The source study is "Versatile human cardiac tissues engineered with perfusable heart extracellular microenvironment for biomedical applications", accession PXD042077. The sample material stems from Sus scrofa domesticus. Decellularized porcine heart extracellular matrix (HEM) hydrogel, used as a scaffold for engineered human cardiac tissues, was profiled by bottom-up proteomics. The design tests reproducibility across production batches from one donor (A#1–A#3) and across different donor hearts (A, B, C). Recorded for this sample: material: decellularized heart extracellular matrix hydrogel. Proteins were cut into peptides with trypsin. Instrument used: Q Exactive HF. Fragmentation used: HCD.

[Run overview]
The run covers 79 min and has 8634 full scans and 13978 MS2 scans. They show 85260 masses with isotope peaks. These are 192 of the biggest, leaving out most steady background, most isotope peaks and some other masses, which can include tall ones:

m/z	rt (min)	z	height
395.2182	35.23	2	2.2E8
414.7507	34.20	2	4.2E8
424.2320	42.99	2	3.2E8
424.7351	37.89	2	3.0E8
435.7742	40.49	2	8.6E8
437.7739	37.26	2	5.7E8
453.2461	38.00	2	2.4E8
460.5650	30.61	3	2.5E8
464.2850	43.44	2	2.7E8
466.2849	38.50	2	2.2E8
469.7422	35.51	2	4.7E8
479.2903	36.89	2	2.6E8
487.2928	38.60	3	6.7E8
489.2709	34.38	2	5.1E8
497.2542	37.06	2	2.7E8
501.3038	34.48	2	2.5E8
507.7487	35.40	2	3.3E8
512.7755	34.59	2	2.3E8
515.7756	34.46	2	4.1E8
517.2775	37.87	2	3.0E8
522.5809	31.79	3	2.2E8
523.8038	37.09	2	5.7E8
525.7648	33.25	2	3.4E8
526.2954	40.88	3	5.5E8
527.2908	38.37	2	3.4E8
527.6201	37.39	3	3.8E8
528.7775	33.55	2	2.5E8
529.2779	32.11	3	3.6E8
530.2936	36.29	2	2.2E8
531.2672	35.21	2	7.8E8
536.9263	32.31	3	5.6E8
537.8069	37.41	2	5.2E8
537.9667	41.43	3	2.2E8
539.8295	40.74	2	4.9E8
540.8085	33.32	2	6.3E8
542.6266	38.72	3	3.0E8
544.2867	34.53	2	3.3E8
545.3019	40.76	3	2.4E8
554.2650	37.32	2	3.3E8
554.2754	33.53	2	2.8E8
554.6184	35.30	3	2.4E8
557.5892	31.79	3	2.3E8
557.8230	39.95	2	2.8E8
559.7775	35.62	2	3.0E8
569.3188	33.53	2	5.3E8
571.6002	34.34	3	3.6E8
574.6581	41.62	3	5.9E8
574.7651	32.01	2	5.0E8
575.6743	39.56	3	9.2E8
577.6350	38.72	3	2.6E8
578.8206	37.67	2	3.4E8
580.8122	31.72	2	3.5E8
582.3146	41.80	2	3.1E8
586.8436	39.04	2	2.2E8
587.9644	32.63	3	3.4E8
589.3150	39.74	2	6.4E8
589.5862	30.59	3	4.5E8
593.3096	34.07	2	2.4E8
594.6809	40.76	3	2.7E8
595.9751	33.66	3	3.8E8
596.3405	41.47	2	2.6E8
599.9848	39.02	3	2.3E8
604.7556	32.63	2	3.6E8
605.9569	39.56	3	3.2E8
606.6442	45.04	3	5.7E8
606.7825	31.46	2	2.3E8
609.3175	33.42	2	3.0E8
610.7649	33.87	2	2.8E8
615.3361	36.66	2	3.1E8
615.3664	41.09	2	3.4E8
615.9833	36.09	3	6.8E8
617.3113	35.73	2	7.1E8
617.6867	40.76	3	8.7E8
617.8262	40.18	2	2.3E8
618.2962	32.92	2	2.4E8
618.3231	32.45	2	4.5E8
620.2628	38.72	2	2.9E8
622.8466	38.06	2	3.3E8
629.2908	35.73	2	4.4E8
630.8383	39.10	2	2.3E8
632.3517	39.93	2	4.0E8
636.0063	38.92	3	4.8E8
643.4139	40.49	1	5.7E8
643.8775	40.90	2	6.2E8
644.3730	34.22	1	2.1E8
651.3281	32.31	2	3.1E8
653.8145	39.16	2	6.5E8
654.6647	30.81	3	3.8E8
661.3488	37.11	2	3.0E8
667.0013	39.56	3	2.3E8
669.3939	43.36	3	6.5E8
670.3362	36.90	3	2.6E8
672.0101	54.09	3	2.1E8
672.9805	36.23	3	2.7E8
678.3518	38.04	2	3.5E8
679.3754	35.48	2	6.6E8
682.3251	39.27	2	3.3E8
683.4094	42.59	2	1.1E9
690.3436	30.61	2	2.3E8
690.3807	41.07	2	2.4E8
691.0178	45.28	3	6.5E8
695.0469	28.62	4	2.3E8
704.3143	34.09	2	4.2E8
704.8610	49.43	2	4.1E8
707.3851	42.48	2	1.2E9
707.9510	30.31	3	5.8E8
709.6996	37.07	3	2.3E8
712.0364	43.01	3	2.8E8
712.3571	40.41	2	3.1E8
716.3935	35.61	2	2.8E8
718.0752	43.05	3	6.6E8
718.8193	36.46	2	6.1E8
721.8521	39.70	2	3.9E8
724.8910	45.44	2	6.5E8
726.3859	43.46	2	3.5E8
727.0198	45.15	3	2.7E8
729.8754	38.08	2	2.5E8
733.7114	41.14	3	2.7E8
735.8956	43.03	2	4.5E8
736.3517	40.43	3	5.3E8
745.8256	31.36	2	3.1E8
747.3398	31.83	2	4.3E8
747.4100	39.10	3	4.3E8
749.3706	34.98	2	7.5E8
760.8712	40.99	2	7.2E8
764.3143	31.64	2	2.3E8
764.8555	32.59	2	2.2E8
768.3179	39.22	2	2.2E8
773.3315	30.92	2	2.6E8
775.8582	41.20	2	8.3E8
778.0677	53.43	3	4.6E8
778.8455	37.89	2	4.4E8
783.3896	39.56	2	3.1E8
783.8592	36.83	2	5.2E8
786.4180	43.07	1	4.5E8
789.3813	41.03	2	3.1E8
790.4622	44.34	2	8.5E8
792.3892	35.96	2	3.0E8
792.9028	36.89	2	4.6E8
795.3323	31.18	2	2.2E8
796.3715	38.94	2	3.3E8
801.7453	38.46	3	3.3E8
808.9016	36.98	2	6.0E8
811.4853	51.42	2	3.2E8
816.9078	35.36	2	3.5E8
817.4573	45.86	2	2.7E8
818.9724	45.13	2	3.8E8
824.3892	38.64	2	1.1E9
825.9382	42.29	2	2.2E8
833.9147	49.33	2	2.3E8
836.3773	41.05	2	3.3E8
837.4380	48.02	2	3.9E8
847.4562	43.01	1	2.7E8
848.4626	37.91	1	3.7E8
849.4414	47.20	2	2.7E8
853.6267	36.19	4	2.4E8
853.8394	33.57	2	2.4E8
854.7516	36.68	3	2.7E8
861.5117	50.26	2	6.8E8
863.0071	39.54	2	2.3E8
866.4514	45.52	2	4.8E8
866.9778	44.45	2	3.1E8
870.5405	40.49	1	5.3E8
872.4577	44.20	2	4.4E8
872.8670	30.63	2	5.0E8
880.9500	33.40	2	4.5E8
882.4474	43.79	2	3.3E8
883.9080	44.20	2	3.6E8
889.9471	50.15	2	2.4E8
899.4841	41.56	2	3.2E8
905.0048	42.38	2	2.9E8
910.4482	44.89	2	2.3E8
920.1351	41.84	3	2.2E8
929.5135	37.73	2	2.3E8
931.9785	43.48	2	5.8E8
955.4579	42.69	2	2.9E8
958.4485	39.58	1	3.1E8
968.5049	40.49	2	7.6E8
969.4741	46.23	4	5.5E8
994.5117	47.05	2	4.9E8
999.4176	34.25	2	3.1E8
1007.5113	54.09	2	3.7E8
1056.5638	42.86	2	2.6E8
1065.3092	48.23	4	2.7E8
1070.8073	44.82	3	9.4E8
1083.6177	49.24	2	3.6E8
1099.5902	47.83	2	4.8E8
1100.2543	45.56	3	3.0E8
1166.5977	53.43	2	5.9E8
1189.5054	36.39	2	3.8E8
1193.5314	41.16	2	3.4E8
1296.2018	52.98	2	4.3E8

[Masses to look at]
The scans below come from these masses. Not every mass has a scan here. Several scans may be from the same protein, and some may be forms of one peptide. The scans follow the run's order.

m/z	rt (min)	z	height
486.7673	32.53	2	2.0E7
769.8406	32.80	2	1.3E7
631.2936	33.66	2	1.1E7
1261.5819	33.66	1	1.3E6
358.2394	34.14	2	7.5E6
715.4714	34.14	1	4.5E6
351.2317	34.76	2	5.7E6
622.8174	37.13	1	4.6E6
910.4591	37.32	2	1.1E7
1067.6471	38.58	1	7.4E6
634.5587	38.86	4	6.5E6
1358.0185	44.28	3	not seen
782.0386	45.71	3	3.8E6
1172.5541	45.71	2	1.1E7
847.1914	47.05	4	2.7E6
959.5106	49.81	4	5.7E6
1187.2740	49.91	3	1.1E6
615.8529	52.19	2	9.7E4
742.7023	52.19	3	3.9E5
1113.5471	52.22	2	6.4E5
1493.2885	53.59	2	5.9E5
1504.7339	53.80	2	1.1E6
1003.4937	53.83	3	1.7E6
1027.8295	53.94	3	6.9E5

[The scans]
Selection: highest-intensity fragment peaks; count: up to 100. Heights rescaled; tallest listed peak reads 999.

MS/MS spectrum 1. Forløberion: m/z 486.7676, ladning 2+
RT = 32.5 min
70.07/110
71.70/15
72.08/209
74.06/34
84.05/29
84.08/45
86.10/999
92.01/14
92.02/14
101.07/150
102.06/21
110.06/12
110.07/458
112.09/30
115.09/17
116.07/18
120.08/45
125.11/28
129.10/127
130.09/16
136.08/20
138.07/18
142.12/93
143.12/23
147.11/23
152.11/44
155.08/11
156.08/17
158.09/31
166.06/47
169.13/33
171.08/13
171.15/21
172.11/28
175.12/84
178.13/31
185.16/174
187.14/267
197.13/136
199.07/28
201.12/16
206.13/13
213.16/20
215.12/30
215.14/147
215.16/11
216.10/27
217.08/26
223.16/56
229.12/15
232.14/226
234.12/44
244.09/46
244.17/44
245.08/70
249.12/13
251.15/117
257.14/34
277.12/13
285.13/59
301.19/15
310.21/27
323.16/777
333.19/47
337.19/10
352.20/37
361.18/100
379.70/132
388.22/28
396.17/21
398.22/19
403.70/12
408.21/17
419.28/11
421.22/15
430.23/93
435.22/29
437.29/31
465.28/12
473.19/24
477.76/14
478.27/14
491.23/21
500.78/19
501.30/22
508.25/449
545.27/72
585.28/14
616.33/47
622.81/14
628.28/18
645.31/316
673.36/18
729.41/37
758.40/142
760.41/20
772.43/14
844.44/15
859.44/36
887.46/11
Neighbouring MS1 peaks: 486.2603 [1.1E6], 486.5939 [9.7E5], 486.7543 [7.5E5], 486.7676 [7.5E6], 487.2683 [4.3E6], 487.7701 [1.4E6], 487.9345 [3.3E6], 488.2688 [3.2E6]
Interpretation: LTLHFEGR [0.99]
Protein: Protein-glutamine gamma-glutamyltransferase 2 (TGM2, A0A0B8RZZ6)
Peak identities: 175.12 -> y1, 232.14 -> y2, 361.18 -> y3, 508.25 -> y4, 645.31 -> y5, 323.16 -> y5^2, 758.40 -> y6, 379.70 -> y6^2, 859.44 -> y7, 430.23 -> y7^2, 215.14 -> b2, 465.28 -> b4, 158.09 -> y1-NH3, 215.12 -> y2-NH3, 491.23 -> y4-NH3, 628.28 -> y5-NH3, 421.22 -> y7-H2O^2, 197.13 -> b2-H2O, 310.21 -> b3-H2O, 187.14 -> a2, 437.29 -> a4, 477.76 -> precursor-H2O^2, 223.16 -> int LH-CO, 249.12 -> int FE-CO, 251.15 -> int LH, 257.14 -> int HF-CO, 277.12 -> int FE, 285.13 -> int HF, 352.20 -> int TLH, 398.22 -> int LHF, 74.06 -> immonium T, 84.05 -> immonium E-H2O, 86.10 -> immonium L/I, 102.06 -> immonium E, 110.07 -> immonium H, 112.09 -> immonium R-NH3, 120.08 -> immonium F, 478.27 -> precursor-H2O^2 13C
Likely also present: VIDELDVKPDGTR, charge 3, m/z 486.26; its peaks: 213.16 -> b2, 333.19 -> y3, 545.27 -> y5, 673.36 -> y6, 772.43 -> y7, 887.46 -> y8

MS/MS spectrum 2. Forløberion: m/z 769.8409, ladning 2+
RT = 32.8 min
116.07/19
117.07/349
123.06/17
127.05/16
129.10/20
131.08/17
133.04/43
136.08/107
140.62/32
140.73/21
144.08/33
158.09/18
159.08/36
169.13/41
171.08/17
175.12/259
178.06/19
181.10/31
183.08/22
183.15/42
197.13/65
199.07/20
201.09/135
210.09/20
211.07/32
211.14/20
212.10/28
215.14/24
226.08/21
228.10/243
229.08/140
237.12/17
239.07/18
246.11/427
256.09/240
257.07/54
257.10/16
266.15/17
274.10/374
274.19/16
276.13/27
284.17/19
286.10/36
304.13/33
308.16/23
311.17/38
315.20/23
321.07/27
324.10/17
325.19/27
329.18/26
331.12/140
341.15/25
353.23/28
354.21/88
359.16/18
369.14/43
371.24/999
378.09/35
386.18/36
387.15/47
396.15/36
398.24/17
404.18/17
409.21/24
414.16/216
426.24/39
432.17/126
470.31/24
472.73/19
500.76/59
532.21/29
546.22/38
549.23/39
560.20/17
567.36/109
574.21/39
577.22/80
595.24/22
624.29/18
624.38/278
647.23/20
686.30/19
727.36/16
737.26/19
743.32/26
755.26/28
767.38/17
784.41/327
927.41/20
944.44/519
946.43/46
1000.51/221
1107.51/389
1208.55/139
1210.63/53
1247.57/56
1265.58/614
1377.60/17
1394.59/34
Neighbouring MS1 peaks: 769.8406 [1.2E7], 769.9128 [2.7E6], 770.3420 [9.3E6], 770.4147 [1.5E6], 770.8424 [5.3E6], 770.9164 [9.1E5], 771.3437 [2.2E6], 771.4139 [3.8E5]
Interpretation: (+57.02)-SEGTYC(+57.02)C(+57.02)GPVPVR [0.70]
Protein: Protein-glutamine gamma-glutamyltransferase 2 (TGM2, A0A0B8RZZ6), if the peptide is right
Peak identities: 175.12 -> y1, 274.19 -> y2, 371.24 -> y3, 470.31 -> y4, 567.36 -> y5, 624.38 -> y6, 784.41 -> y7, 944.44 -> y8, 472.73 -> y8^2, 1107.51 -> y9, 1208.55 -> y10, 1265.58 -> y11, 274.10 -> b2, 331.12 -> b3, 432.17 -> b4, 595.24 -> b5, 755.26 -> b6, 158.09 -> y1-NH3, 353.23 -> y3-H2O, 354.21 -> y3-NH3, 767.38 -> y7-NH3, 927.41 -> y8-NH3, 1247.57 -> y11-H2O, 624.29 -> y11-H2O^2, 1377.60 -> y12-NH3, 256.09 -> b2-H2O, 414.16 -> b4-H2O, 577.22 -> b5-H2O, 737.26 -> b6-H2O, 117.07 -> a1, 246.11 -> a2, 404.18 -> a4, 131.08 -> int GT-CO, 159.08 -> int GT, 169.13 -> int PV-CO, 197.13 -> int PV, 321.07 -> int C(+57.02)C(+57.02), 324.10 -> int YC(+57.02), 378.09 -> int C(+57.02)C(+57.02)G, 133.04 -> immonium C(cam), 136.08 -> immonium Y

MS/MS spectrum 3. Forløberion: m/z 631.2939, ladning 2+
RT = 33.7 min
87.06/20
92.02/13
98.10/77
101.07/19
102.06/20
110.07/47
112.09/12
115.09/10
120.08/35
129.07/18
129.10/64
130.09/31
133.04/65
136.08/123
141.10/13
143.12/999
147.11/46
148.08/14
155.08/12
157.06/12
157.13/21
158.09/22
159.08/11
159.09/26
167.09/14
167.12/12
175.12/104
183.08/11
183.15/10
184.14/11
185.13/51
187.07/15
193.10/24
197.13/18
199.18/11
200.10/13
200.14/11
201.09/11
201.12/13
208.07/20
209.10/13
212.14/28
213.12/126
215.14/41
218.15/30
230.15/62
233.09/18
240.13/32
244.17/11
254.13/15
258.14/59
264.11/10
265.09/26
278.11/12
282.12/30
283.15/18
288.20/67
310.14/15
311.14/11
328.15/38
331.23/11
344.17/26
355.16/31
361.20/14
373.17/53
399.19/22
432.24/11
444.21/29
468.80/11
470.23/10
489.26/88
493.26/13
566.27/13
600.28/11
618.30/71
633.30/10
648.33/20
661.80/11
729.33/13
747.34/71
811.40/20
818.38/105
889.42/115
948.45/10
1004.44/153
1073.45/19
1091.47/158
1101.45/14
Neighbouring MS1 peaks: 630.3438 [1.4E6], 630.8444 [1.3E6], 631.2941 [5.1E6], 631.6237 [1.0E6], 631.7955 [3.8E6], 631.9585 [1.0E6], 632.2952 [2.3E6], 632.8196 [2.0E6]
Interpretation: (+57.02)-LSDAAEEGAWR [0.85]
Protein: Protein-glutamine gamma-glutamyltransferase 2 (TGM2, A0A0B8RZZ6)
Peak identities: 175.12 -> y1, 361.20 -> y2, 432.24 -> y3, 489.26 -> y4, 618.30 -> y5, 747.34 -> y6, 818.38 -> y7, 889.42 -> y8, 1004.44 -> y9, 1091.47 -> y10, 258.14 -> b2, 373.17 -> b3, 444.21 -> b4, 158.09 -> y1-NH3, 344.17 -> y2-NH3, 729.33 -> y6-H2O, 1073.45 -> y10-H2O, 240.13 -> b2-H2O, 355.16 -> b3-H2O, 143.12 -> a1, 230.15 -> a2, 101.07 -> int GA-CO, 129.07 -> int GA, 159.08 -> int DA-CO, 183.08 -> int AE-H2O, 187.07 -> int DA, 201.09 -> int AE, 102.06 -> immonium E, 112.09 -> immonium R-NH3, 159.09 -> immonium W

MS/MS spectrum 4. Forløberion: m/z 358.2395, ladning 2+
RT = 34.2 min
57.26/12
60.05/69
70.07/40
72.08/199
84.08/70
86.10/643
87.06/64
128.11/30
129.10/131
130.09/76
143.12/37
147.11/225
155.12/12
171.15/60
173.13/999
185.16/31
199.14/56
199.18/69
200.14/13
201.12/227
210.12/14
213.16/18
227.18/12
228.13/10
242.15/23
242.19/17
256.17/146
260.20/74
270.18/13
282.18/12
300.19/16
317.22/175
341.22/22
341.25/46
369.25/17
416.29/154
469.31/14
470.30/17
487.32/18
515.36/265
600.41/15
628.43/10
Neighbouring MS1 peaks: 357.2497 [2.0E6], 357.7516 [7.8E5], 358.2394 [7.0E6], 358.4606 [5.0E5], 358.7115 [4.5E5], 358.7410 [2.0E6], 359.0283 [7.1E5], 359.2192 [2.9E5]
Interpretation: SLVVGLK [0.99]
Protein: Protein-glutamine gamma-glutamyltransferase 2 (TGM2, A0A0B8RZZ6)
Peak identities: 147.11 -> y1, 260.20 -> y2, 317.22 -> y3, 416.29 -> y4, 515.36 -> y5, 201.12 -> b2, 300.19 -> b3, 129.10 -> y1-H2O, 130.09 -> y1-NH3, 242.19 -> y2-H2O, 282.18 -> b3-H2O, 60.05 -> a1, 173.13 -> a2, 171.15 -> int VV-CO, 185.16 -> int LV-CO, 199.14 -> int VV, 213.16 -> int LV, 256.17 -> int VVG, 270.18 -> int VGL, 369.25 -> int LVVG, 72.08 -> immonium V, 84.08 -> immonium K-NH3, 86.10 -> immonium L/I

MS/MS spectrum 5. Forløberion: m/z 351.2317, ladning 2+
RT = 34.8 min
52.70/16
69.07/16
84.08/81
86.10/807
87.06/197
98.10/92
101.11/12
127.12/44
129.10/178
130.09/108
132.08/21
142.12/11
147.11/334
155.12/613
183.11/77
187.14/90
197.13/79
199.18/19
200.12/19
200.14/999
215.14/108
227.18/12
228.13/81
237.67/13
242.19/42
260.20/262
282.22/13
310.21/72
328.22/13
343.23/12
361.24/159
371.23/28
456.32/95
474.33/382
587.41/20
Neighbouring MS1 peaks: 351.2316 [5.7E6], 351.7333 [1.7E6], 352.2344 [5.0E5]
Interpretation: GLGITIK [0.55] / GGLITIK [0.30] / LGGLTLK [0.05]
Protein: NIPA like domain containing 4 (A0A8D0YTC5), if the peptide is right
Peak identities, assuming the first: 147.11 -> y1, 260.20 -> y2, 361.24 -> y3, 474.33 -> y4, 237.67 -> y4^2, 228.13 -> b3, 129.10 -> y1-H2O, 130.09 -> y1-NH3, 242.19 -> y2-H2O, 343.23 -> y3-H2O, 456.32 -> y4-H2O, 200.14 -> a3, 187.14 -> int IT-CO, 197.13 -> int IT-H2O, 215.14 -> int IT, 310.21 -> int ITI-H2O, 328.22 -> int ITI, 84.08 -> immonium K-NH3, 86.10 -> immonium L/I, 101.11 -> immonium K

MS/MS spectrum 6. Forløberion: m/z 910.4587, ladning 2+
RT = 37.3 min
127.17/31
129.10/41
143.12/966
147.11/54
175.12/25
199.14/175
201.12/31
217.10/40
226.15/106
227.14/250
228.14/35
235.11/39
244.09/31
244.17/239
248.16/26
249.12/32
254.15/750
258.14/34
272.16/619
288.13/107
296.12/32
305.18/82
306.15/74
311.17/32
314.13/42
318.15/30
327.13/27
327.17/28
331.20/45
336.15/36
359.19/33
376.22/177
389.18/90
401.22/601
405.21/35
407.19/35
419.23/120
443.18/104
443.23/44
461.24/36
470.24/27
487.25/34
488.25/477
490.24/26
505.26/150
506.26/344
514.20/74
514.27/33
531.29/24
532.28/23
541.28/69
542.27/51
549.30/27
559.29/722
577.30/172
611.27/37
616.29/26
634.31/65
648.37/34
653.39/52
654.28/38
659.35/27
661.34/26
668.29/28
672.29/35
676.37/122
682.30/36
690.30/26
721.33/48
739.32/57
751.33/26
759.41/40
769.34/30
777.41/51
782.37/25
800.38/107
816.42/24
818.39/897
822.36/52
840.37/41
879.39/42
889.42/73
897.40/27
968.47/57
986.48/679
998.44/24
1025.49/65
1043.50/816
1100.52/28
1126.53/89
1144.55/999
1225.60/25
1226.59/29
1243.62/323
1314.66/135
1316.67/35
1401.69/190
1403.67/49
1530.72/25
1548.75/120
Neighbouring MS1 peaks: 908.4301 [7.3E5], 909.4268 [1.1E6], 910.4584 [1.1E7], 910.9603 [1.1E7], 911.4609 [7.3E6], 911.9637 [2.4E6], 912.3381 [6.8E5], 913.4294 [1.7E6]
Interpretation: (+57.02)-LTFSAVTGPAPSEEAGTK [0.75]
Protein: Protein-glutamine gamma-glutamyltransferase 2 (TGM2, A0A0B8RZZ6), if the peptide is right
Peak identities: 147.11 -> y1, 248.16 -> y2, 305.18 -> y3, 376.22 -> y4, 505.26 -> y5, 634.31 -> y6, 721.33 -> y7, 818.39 -> y8, 889.42 -> y9, 986.48 -> y10, 1043.50 -> y11, 1144.55 -> y12, 1243.62 -> y13, 1314.66 -> y14, 1401.69 -> y15, 1548.75 -> y16, 272.16 -> b2, 419.23 -> b3, 506.26 -> b4, 577.30 -> b5, 676.37 -> b6, 777.41 -> b7, 129.10 -> y1-H2O, 359.19 -> y4-NH3, 487.25 -> y5-H2O, 616.29 -> y6-H2O, 800.38 -> y8-H2O, 968.47 -> y10-H2O, 1025.49 -> y11-H2O, 1126.53 -> y12-H2O, 1225.60 -> y13-H2O, 1226.59 -> y13-NH3, 254.15 -> b2-H2O, 401.22 -> b3-H2O, 488.25 -> b4-H2O, 559.29 -> b5-H2O, 759.41 -> b7-H2O, 816.42 -> b8-H2O, 143.12 -> a1, 244.17 -> a2, 549.30 -> a5, 648.37 -> a6, 201.12 -> int VT, 217.10 -> int FS-H2O, 235.11 -> int FS, 249.12 -> int TF, 258.14 -> int SAV, 288.13 -> int FSA-H2O, 296.12 -> int PSE-H2O, 306.15 -> int FSA, 314.13 -> int PSE, 318.15 -> int TFS-H2O, 327.17 -> int TGPA, 336.15 -> int TFS, 405.21 -> int FSAV, 407.19 -> int TFSA, 443.18 -> int PSEE

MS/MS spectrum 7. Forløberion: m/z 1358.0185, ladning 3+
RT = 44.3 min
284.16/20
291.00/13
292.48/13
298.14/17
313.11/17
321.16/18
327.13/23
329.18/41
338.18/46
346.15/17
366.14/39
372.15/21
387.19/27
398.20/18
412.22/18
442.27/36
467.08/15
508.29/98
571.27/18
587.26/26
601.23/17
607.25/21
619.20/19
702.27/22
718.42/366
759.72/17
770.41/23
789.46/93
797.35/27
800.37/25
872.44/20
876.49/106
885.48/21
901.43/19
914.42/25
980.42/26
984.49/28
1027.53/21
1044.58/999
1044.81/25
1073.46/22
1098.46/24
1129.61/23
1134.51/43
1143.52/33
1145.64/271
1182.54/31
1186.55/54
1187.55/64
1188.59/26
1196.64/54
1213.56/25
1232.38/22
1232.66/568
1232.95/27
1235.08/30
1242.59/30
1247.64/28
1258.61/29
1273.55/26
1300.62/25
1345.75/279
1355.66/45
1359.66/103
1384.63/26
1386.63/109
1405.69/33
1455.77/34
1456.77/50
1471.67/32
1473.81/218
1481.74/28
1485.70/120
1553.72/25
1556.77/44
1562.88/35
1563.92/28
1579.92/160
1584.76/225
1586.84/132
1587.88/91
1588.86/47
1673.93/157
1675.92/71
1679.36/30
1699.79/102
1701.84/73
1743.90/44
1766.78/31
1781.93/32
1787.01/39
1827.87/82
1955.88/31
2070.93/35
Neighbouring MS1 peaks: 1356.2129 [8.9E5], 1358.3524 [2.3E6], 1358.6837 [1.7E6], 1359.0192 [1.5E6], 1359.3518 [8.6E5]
Interpretation: LSDAAEEGAWRAEVVDQQDNTLSLQLSTPASAPIGLYR [0.99]
Protein: Protein-glutamine gamma-glutamyltransferase 2 (TGM2, A0A0B8RZZ6)
Peak identities: 338.18 -> y2, 508.29 -> y4, 718.42 -> y6, 789.46 -> y7, 876.49 -> y8, 1044.58 -> y10, 1145.64 -> y11, 1232.66 -> y12, 1345.75 -> y13, 1473.81 -> y14, 1673.93 -> y16, 1787.01 -> y17, 387.19 -> b4, 1186.55 -> b11, 1386.63 -> b13, 1485.70 -> b14, 1584.76 -> b15, 1699.79 -> b16, 1827.87 -> b17, 914.42 -> b17^2, 1955.88 -> b18, 2070.93 -> b19, 1143.52 -> b21^2, 321.16 -> y2-NH3, 1456.77 -> y14-NH3, 885.48 -> y17-NH3^2, 298.14 -> b3-H2O, 1134.51 -> b21-H2O^2, 1235.08 -> b23-NH3^2, 1355.66 -> b25-NH3^2, 1556.77 -> a15, 329.18 -> int NTL, 372.15 -> int DQQ, 442.27 -> int LSLQ, 1187.55 -> b11 13C

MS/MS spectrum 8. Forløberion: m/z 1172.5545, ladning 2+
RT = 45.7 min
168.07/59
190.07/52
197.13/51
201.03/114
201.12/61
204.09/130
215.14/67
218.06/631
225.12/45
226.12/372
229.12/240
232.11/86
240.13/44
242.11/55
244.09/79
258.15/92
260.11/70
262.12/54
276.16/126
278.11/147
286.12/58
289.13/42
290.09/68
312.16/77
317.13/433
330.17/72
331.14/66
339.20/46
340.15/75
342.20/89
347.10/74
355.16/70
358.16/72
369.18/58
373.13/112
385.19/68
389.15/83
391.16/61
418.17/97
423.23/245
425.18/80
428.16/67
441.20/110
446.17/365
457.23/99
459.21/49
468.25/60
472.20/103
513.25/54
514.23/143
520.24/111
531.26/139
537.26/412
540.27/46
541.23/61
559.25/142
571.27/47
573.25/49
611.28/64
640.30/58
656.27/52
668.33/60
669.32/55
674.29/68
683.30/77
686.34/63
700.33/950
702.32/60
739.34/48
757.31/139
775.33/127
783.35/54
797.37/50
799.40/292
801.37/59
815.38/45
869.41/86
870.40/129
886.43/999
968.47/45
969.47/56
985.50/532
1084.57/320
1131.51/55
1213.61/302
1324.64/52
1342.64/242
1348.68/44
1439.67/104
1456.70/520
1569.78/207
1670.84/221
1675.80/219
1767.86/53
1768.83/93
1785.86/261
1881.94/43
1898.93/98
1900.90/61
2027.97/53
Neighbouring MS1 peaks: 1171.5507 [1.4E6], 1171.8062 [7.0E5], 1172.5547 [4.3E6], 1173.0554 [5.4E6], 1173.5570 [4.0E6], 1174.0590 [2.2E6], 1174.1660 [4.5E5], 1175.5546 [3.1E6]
Interpretation: GC(+57.02)VELDTLNEEVVSVYNFEK [0.99]
Protein: Laminin subunit alpha-5 (A0A480MW82)
Peak identities: 276.16 -> y2, 423.23 -> y3, 700.33 -> y5, 799.40 -> y6, 886.43 -> y7, 985.50 -> y8, 1084.57 -> y9, 1213.61 -> y10, 1342.64 -> y11, 1456.70 -> y12, 1569.78 -> y13, 1670.84 -> y14, 1785.86 -> y15, 1898.93 -> y16, 2027.97 -> y17, 218.06 -> b2, 317.13 -> b3, 446.17 -> b4, 559.25 -> b5, 674.29 -> b6, 775.33 -> b7, 1131.51 -> b10, 258.15 -> y2-H2O, 520.24 -> y4-NH3, 683.30 -> y5-NH3, 869.41 -> y7-NH3, 968.47 -> y8-NH3, 1324.64 -> y11-H2O, 1439.67 -> y12-NH3, 1767.86 -> y15-H2O, 1768.83 -> y15-NH3, 428.16 -> b4-H2O, 656.27 -> b6-H2O, 757.31 -> b7-H2O, 870.40 -> b8-H2O, 190.07 -> a2, 289.13 -> a3, 418.17 -> a4, 531.26 -> a5, 197.13 -> int TL-H2O, 201.12 -> int VE-CO, 215.14 -> int TL, 229.12 -> int VE, 232.11 -> int C(+57.02)V-CO, 244.09 -> int NE, 260.11 -> int C(+57.02)V, 262.12 -> int NF, 278.11 -> int YN, 312.16 -> int LDT-H2O, 330.17 -> int LDT, 340.15 -> int ELD-H2O, 342.20 -> int VEL, 358.16 -> int ELD, 373.13 -> int NEE, 389.15 -> int C(+57.02)VE, 391.16 -> int NFE, 425.18 -> int YNF, 457.23 -> int VELD, 459.21 -> int ELDT, 472.20 -> int NEEV

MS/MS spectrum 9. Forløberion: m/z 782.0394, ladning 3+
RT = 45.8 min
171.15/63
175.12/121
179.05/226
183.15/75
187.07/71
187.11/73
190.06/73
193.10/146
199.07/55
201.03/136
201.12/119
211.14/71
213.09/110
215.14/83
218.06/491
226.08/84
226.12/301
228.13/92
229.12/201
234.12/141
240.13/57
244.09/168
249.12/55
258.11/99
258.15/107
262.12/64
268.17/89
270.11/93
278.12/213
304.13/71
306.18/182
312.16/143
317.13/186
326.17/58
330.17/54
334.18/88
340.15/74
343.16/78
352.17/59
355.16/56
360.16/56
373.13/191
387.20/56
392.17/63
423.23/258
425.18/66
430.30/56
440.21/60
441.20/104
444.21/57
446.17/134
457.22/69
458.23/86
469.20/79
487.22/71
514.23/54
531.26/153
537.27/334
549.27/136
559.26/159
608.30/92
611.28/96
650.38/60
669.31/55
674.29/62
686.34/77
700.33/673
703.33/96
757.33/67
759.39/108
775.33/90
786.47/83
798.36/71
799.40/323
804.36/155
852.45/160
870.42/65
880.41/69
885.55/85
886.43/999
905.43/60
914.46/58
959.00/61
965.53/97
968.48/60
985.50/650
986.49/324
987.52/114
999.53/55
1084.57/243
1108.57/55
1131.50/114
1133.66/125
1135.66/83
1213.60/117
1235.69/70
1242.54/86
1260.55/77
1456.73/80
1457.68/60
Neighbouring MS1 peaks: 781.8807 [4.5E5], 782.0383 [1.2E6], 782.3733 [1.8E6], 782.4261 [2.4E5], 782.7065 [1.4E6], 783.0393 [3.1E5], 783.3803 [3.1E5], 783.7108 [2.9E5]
The same neutral mass as scan 8, at another charge and at about the same time. Recurring here: scan 8's b10, y3, y5, y6, y7, y8, y9 and y10.
Interpretation: GC(+57.02)VELDTLNEEVVSVYNFEK [0.99]
Protein: Laminin subunit alpha-5 (A0A480MW82)
Peak identities: 423.23 -> y3, 537.27 -> y4, 700.33 -> y5, 799.40 -> y6, 886.43 -> y7, 985.50 -> y8, 1084.57 -> y9, 1213.60 -> y10, 218.06 -> b2, 317.13 -> b3, 446.17 -> b4, 559.26 -> b5, 674.29 -> b6, 775.33 -> b7, 1131.50 -> b10, 1260.55 -> b11, 258.15 -> y2-H2O, 968.48 -> y8-NH3, 1242.54 -> b11-H2O, 190.06 -> a2, 531.26 -> a5, 187.11 -> int VS, 201.12 -> int VE-CO, 215.14 -> int TL, 226.08 -> int NE-H2O, 228.13 -> int LN, 229.12 -> int VE, 234.12 -> int NF-CO, 244.09 -> int NE, 262.12 -> int NF, 278.12 -> int YN, 312.16 -> int LDT-H2O, 330.17 -> int LDT, 373.13 -> int NEE, 425.18 -> int YNF, 458.23 -> int TLNE

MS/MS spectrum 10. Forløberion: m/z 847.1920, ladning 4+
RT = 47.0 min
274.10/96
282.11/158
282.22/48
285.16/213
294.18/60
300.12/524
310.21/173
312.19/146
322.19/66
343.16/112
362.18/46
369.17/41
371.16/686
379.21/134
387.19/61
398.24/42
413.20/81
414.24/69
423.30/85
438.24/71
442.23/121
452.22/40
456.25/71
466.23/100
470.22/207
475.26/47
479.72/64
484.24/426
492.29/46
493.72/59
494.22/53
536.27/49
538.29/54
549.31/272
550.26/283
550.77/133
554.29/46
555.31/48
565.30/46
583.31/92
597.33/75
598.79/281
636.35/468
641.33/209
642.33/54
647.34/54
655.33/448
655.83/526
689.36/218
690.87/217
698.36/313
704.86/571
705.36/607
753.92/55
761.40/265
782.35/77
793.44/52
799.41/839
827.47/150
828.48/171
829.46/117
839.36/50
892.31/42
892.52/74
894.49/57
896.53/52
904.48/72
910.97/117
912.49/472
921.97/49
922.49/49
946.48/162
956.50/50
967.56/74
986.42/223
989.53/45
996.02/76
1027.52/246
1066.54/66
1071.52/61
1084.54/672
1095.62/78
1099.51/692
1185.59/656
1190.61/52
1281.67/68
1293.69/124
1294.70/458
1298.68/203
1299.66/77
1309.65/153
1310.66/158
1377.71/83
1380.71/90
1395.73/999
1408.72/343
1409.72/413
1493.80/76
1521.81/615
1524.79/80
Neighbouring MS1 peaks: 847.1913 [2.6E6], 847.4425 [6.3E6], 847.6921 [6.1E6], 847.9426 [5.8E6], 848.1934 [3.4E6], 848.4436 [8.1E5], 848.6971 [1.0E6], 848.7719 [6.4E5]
Interpretation: AMTFHGHGFLPLVLPSDAVPLTGDIYSGLGFR [0.99]
Protein: Laminin subunit alpha-5 (A0A480MW82)
Peak identities: 322.19 -> y2, 379.21 -> y3, 492.29 -> y4, 549.31 -> y5, 636.35 -> y6, 799.41 -> y7, 912.49 -> y8, 1027.52 -> y9, 1084.54 -> y10, 1185.59 -> y11, 1298.68 -> y12, 1395.73 -> y13, 698.36 -> y13^2, 989.53 -> y19^2, 782.35 -> b7, 839.36 -> b8, 986.42 -> b9, 493.72 -> b9^2, 1099.51 -> b10, 550.26 -> b10^2, 598.79 -> b11^2, 1309.65 -> b12, 655.33 -> b12^2, 1408.72 -> b13, 704.86 -> b13^2, 1521.81 -> b14, 761.40 -> b14^2, 910.97 -> b17^2, 946.48 -> b18^2, 996.02 -> b19^2, 362.18 -> y3-NH3, 475.26 -> y4-NH3, 894.49 -> y8-H2O, 1066.54 -> y10-H2O, 641.33 -> y12-NH3^2, 1377.71 -> y13-H2O, 689.36 -> y13-H2O^2, 1293.69 -> y25-H2O^2, 1071.52 -> a10, 1493.80 -> a14, 274.10 -> int SDA, 282.11 -> int PSD-H2O, 294.18 -> int PLT-H2O, 300.12 -> int PSD, 310.21 -> int PLV, 312.19 -> int PLT, 371.16 -> int PSDA, 387.19 -> int LTGD, 413.20 -> int LPSD, 423.30 -> int LPLV, 470.22 -> int PSDAV, 484.24 -> int PLTGD, 655.83 -> b12^2 13C, 705.36 -> b13^2 13C, 1409.72 -> b13 13C

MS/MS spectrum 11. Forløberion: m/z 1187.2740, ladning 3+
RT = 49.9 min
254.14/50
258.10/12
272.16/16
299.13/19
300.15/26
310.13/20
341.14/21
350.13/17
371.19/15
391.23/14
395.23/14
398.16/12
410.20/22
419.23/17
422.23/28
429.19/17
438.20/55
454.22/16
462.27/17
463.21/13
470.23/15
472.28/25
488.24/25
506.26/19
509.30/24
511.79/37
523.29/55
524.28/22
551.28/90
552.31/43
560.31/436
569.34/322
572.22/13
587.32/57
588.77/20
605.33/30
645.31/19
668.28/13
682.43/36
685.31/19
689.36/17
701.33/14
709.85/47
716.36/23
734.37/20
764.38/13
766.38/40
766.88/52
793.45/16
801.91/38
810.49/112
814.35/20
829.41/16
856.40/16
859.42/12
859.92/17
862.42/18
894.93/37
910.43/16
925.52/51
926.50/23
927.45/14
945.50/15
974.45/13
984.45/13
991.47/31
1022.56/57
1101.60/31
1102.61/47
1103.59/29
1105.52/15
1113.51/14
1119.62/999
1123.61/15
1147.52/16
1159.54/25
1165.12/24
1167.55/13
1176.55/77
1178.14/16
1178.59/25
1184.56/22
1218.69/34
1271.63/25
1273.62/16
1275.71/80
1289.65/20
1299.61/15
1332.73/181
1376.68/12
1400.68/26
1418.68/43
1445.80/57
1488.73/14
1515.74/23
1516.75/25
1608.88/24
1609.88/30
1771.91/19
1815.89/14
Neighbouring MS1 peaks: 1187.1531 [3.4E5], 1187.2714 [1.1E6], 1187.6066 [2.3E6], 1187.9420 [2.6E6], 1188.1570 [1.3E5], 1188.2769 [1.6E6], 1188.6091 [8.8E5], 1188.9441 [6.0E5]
Interpretation: ATVFSVEQENALELADAYYLGGVPPDQLPPSLR [0.99]
Protein: Laminin subunit alpha-5 (A0A480MW82)
Peak identities: 472.28 -> y4, 569.34 -> y5, 682.43 -> y6, 810.49 -> y7, 925.52 -> y8, 1022.56 -> y9, 511.79 -> y9^2, 1119.62 -> y10, 560.31 -> y10^2, 1218.69 -> y11, 1275.71 -> y12, 1332.73 -> y13, 1445.80 -> y14, 1608.88 -> y15, 1771.91 -> y16, 272.16 -> b3, 419.23 -> b4, 506.26 -> b5, 605.33 -> b6, 734.37 -> b7, 862.42 -> b8, 991.47 -> b9, 1105.52 -> b10, 1176.55 -> b11, 1289.65 -> b12, 1418.68 -> b13, 552.31 -> y5-NH3, 793.45 -> y7-NH3, 1101.60 -> y10-H2O, 1102.61 -> y10-NH3, 488.24 -> b5-H2O, 587.32 -> b6-H2O, 716.36 -> b7-H2O, 974.45 -> b9-NH3, 1159.54 -> b11-NH3, 1271.63 -> b12-H2O, 1400.68 -> b13-H2O, 391.23 -> a4, 395.23 -> int LPPS, 438.20 -> int PPDQ, 551.28 -> int PPDQL, 1609.88 -> y15 13C

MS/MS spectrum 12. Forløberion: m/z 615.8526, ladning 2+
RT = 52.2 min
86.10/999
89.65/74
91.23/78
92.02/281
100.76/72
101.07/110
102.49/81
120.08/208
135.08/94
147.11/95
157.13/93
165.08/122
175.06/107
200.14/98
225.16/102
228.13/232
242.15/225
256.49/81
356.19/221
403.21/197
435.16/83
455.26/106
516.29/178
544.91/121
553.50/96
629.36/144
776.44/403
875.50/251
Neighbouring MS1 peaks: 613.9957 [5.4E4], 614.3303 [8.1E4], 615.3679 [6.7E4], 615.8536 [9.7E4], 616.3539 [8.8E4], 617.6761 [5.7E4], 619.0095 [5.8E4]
Interpretation: (+43.01)-AIQVFLLGGNR [0.85]
Protein: Laminin subunit alpha-5 (A0A480MW82)
Peak identities: 403.21 -> y4, 516.29 -> y5, 629.36 -> y6, 776.44 -> y7, 875.50 -> y8, 228.13 -> b2, 356.19 -> b3, 455.26 -> b4, 200.14 -> a2, 242.15 -> int IQ, 86.10 -> immonium L/I, 101.07 -> immonium Q, 120.08 -> immonium F

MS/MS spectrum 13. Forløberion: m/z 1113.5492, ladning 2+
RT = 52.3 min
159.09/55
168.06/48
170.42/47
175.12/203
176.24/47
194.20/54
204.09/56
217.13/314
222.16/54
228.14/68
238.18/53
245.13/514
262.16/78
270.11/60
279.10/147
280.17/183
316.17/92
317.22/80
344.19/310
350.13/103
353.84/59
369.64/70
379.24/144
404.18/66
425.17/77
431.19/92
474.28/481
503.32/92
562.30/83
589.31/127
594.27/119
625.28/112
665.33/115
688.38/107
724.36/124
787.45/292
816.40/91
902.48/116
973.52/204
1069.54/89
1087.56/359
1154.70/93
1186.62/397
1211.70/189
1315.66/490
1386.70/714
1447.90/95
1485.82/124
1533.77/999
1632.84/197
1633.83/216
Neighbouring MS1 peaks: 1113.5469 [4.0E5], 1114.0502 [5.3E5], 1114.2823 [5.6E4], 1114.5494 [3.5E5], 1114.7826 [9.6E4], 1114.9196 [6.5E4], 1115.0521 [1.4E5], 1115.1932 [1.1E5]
Interpretation: YDAPFVFAEVNADVVDWIR [0.99]
Protein: Protein-glutamine gamma-glutamyltransferase 2 (TGM2, A0A0B8RZZ6)
Peak identities: 175.12 -> y1, 474.28 -> y3, 589.31 -> y4, 688.38 -> y5, 787.45 -> y6, 902.48 -> y7, 973.52 -> y8, 1087.56 -> y9, 1186.62 -> y10, 1315.66 -> y11, 1386.70 -> y12, 1533.77 -> y13, 1632.84 -> y14, 279.10 -> b2, 350.13 -> b3, 1069.54 -> y9-H2O, 217.13 -> int PF-CO, 245.13 -> int PF, 316.17 -> int APF, 344.19 -> int PFV, 431.19 -> int DAPF, 562.30 -> int PFVFA, 159.09 -> immonium W

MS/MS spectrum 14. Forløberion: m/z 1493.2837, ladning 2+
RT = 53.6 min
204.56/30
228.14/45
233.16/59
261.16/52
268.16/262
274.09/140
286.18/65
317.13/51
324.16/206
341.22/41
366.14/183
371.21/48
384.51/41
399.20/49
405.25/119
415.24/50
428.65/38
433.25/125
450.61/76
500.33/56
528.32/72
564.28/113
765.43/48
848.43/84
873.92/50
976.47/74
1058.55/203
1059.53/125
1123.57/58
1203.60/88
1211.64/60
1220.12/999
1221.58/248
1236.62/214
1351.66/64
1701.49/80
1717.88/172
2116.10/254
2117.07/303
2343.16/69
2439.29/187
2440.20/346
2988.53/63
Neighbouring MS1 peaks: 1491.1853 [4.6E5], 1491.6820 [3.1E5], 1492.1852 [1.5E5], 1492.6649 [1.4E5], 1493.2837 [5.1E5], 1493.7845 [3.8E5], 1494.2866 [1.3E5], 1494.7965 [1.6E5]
Interpretation: ATLFLPPEPGPFPGIVDLFGAGGGLPEYR as its M+1 isotope [0.90]
Protein: ACOT2 thioesterase (A0A8D0WMV5)
Peak identities: 564.28 -> y4, 848.43 -> y8, 976.47 -> y10, 1123.57 -> y11, 1236.62 -> y12, 1351.66 -> y13, 1717.88 -> y17, 2116.10 -> y21, 1058.55 -> y21^2, 1220.12 -> y24^2, 286.18 -> b3, 433.25 -> b4, 268.16 -> b3-H2O, 415.24 -> b4-H2O, 528.32 -> b5-H2O, 405.25 -> a4, 228.14 -> int GGL, 233.16 -> int LF-CO, 261.16 -> int LF, 324.16 -> int PPE, 399.20 -> int PGPF

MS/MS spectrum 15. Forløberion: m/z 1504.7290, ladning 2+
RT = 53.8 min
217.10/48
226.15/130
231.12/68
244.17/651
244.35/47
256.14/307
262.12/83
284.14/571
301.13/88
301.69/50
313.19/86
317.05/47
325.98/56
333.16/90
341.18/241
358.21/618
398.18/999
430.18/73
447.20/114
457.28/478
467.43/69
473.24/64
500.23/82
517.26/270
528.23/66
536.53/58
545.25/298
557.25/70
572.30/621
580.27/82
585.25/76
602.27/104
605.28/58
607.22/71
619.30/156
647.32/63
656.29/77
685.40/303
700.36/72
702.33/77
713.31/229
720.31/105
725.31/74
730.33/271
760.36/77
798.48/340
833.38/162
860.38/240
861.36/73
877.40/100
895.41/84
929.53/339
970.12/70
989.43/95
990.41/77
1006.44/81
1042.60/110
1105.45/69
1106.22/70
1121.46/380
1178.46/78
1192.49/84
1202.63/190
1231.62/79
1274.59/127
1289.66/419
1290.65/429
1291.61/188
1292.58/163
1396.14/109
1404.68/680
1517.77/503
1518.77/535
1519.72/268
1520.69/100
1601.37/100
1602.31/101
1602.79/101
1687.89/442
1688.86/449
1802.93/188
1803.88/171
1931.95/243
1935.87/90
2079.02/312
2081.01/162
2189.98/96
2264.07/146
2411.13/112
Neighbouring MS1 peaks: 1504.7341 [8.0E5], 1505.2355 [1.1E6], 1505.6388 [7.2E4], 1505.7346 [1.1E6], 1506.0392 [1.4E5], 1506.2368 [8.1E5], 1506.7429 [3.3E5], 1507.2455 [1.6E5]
Interpretation: SIPWNFGQFEDGILDSC(+57.02)LMLLDVNPK [0.99]
Protein: Protein-glutamine gamma-glutamyltransferase 2 (TGM2, A0A0B8RZZ6)
Peak identities: 244.17 -> y2, 358.21 -> y3, 457.28 -> y4, 572.30 -> y5, 685.40 -> y6, 798.48 -> y7, 1042.60 -> y9, 1202.63 -> y10, 1289.66 -> y11, 1404.68 -> y12, 1517.77 -> y13, 1687.89 -> y15, 1931.95 -> y17, 2079.02 -> y18, 226.15 -> y2-H2O, 341.18 -> y3-NH3, 256.14 -> int PW-CO, 262.12 -> int NF, 284.14 -> int PW, 301.13 -> int WN, 333.16 -> int FGQ, 398.18 -> int PWN, 447.20 -> int NFGQ, 473.24 -> int MLLD, 545.25 -> int PWNF, 602.27 -> int PWNFG, 730.33 -> int PWNFGQ, 1518.77 -> y13 13C

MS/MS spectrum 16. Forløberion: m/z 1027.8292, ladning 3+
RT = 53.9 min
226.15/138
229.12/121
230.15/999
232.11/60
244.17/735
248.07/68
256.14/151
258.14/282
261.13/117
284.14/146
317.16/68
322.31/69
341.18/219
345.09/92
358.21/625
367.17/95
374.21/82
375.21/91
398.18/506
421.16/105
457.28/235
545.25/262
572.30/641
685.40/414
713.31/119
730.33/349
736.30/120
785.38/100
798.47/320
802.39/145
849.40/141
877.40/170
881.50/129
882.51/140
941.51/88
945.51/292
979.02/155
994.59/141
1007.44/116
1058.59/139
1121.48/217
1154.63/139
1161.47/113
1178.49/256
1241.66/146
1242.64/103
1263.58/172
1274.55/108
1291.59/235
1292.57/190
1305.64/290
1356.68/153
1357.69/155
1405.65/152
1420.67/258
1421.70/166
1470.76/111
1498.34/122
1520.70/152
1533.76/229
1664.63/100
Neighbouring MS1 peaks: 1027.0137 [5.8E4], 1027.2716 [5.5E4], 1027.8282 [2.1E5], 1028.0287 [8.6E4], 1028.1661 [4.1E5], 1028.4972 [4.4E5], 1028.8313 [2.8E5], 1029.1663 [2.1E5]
Against scan 15, this peptide measures about 73.02 Da heavier. Shared peaks include that scan's y2, y3, y4, y5 and y7.
Interpretation: (+57.02)-SIPWNFGQFEDGILDSC(+57.02)LM(+15.99)LLDVNPK [0.60]
Protein: Protein-glutamine gamma-glutamyltransferase 2 (TGM2, A0A0B8RZZ6), if the peptide is right
Peak identities: 244.17 -> y2, 358.21 -> y3, 457.28 -> y4, 572.30 -> y5, 798.47 -> y7, 945.51 -> y8, 1058.59 -> y9, 1305.64 -> y11, 1420.67 -> y12, 1533.76 -> y13, 258.14 -> b2, 802.39 -> b6, 1263.58 -> b10, 226.15 -> y2-H2O, 341.18 -> y3-NH3, 881.50 -> y8-CH4SO, 994.59 -> y9-CH4SO, 1241.66 -> y11-CH4SO, 1356.68 -> y12-CH4SO, 230.15 -> a2, 229.12 -> int LD, 248.07 -> int SC(+57.02), 256.14 -> int PW-CO, 261.13 -> int LM(+15.99), 284.14 -> int PW, 374.21 -> int LM(+15.99)L, 398.18 -> int PWN, 421.16 -> int C(+57.02)LM(+15.99), 545.25 -> int PWNF, 730.33 -> int PWNFGQ, 882.51 -> y8-CH4SO 13C, 1357.69 -> y12-CH4SO 13C

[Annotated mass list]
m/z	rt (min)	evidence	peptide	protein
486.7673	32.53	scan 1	LTLHFEGR	TGM2
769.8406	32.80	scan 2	(+57.02)-SEGTYC(+57.02)C(+57.02)GPVPVR (uncertain)	TGM2, if the peptide is right
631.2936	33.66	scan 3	(+57.02)-LSDAAEEGAWR	TGM2
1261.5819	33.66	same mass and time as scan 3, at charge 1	(+57.02)-LSDAAEEGAWR	TGM2
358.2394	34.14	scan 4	SLVVGLK	TGM2
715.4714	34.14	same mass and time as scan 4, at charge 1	SLVVGLK	TGM2
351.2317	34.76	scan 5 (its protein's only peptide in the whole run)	GLGITIK (uncertain)	NIPA like domain containing 4 (A0A8D0YTC5), if the peptide is right (rests on one peptide)
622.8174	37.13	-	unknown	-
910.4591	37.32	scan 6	(+57.02)-LTFSAVTGPAPSEEAGTK (uncertain)	TGM2, if the peptide is right
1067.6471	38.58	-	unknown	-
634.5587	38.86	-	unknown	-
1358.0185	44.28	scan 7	LSDAAEEGAWRAEVVDQQDNTLSLQLSTPASAPIGLYR	TGM2
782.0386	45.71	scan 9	GC(+57.02)VELDTLNEEVVSVYNFEK	Laminin subunit alpha-5 (A0A480MW82)
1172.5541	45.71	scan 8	GC(+57.02)VELDTLNEEVVSVYNFEK	Laminin subunit alpha-5 (A0A480MW82)
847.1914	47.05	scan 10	AMTFHGHGFLPLVLPSDAVPLTGDIYSGLGFR	Laminin subunit alpha-5 (A0A480MW82)
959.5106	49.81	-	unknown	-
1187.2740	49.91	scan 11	ATVFSVEQENALELADAYYLGGVPPDQLPPSLR	Laminin subunit alpha-5 (A0A480MW82)
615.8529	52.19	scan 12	(+43.01)-AIQVFLLGGNR	Laminin subunit alpha-5 (A0A480MW82)
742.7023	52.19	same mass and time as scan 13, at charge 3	YDAPFVFAEVNADVVDWIR	TGM2
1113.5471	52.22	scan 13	YDAPFVFAEVNADVVDWIR	TGM2
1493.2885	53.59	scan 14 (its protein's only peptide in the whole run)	ATLFLPPEPGPFPGIVDLFGAGGGLPEYR as its M+1 isotope	ACOT2 thioesterase (A0A8D0WMV5) (rests on one peptide)
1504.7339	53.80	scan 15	SIPWNFGQFEDGILDSC(+57.02)LMLLDVNPK	TGM2
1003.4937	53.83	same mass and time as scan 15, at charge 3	SIPWNFGQFEDGILDSC(+57.02)LMLLDVNPK	TGM2
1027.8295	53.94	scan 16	(+57.02)-SIPWNFGQFEDGILDSC(+57.02)LM(+15.99)LLDVNPK (uncertain)	TGM2, if the peptide is right

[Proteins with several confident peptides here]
- Scans 1, 3, 4, 7, 13 and 15: 6 peptides of Protein-glutamine gamma-glutamyltransferase 2 (TGM2, A0A0B8RZZ6). These scans cover residues 41-48, 79-116, 177-202, 388-406 and 419-425 of its 687 residues. Scans 2, 6 and 16 may belong here too.
- Scans 8, 9, 10, 11 and 12: 4 peptides of Laminin subunit alpha-5 (A0A480MW82). These scans cover residues 2893-2912, 3021-3031, 3041-3073 and 3119-3150 of its 3695 residues.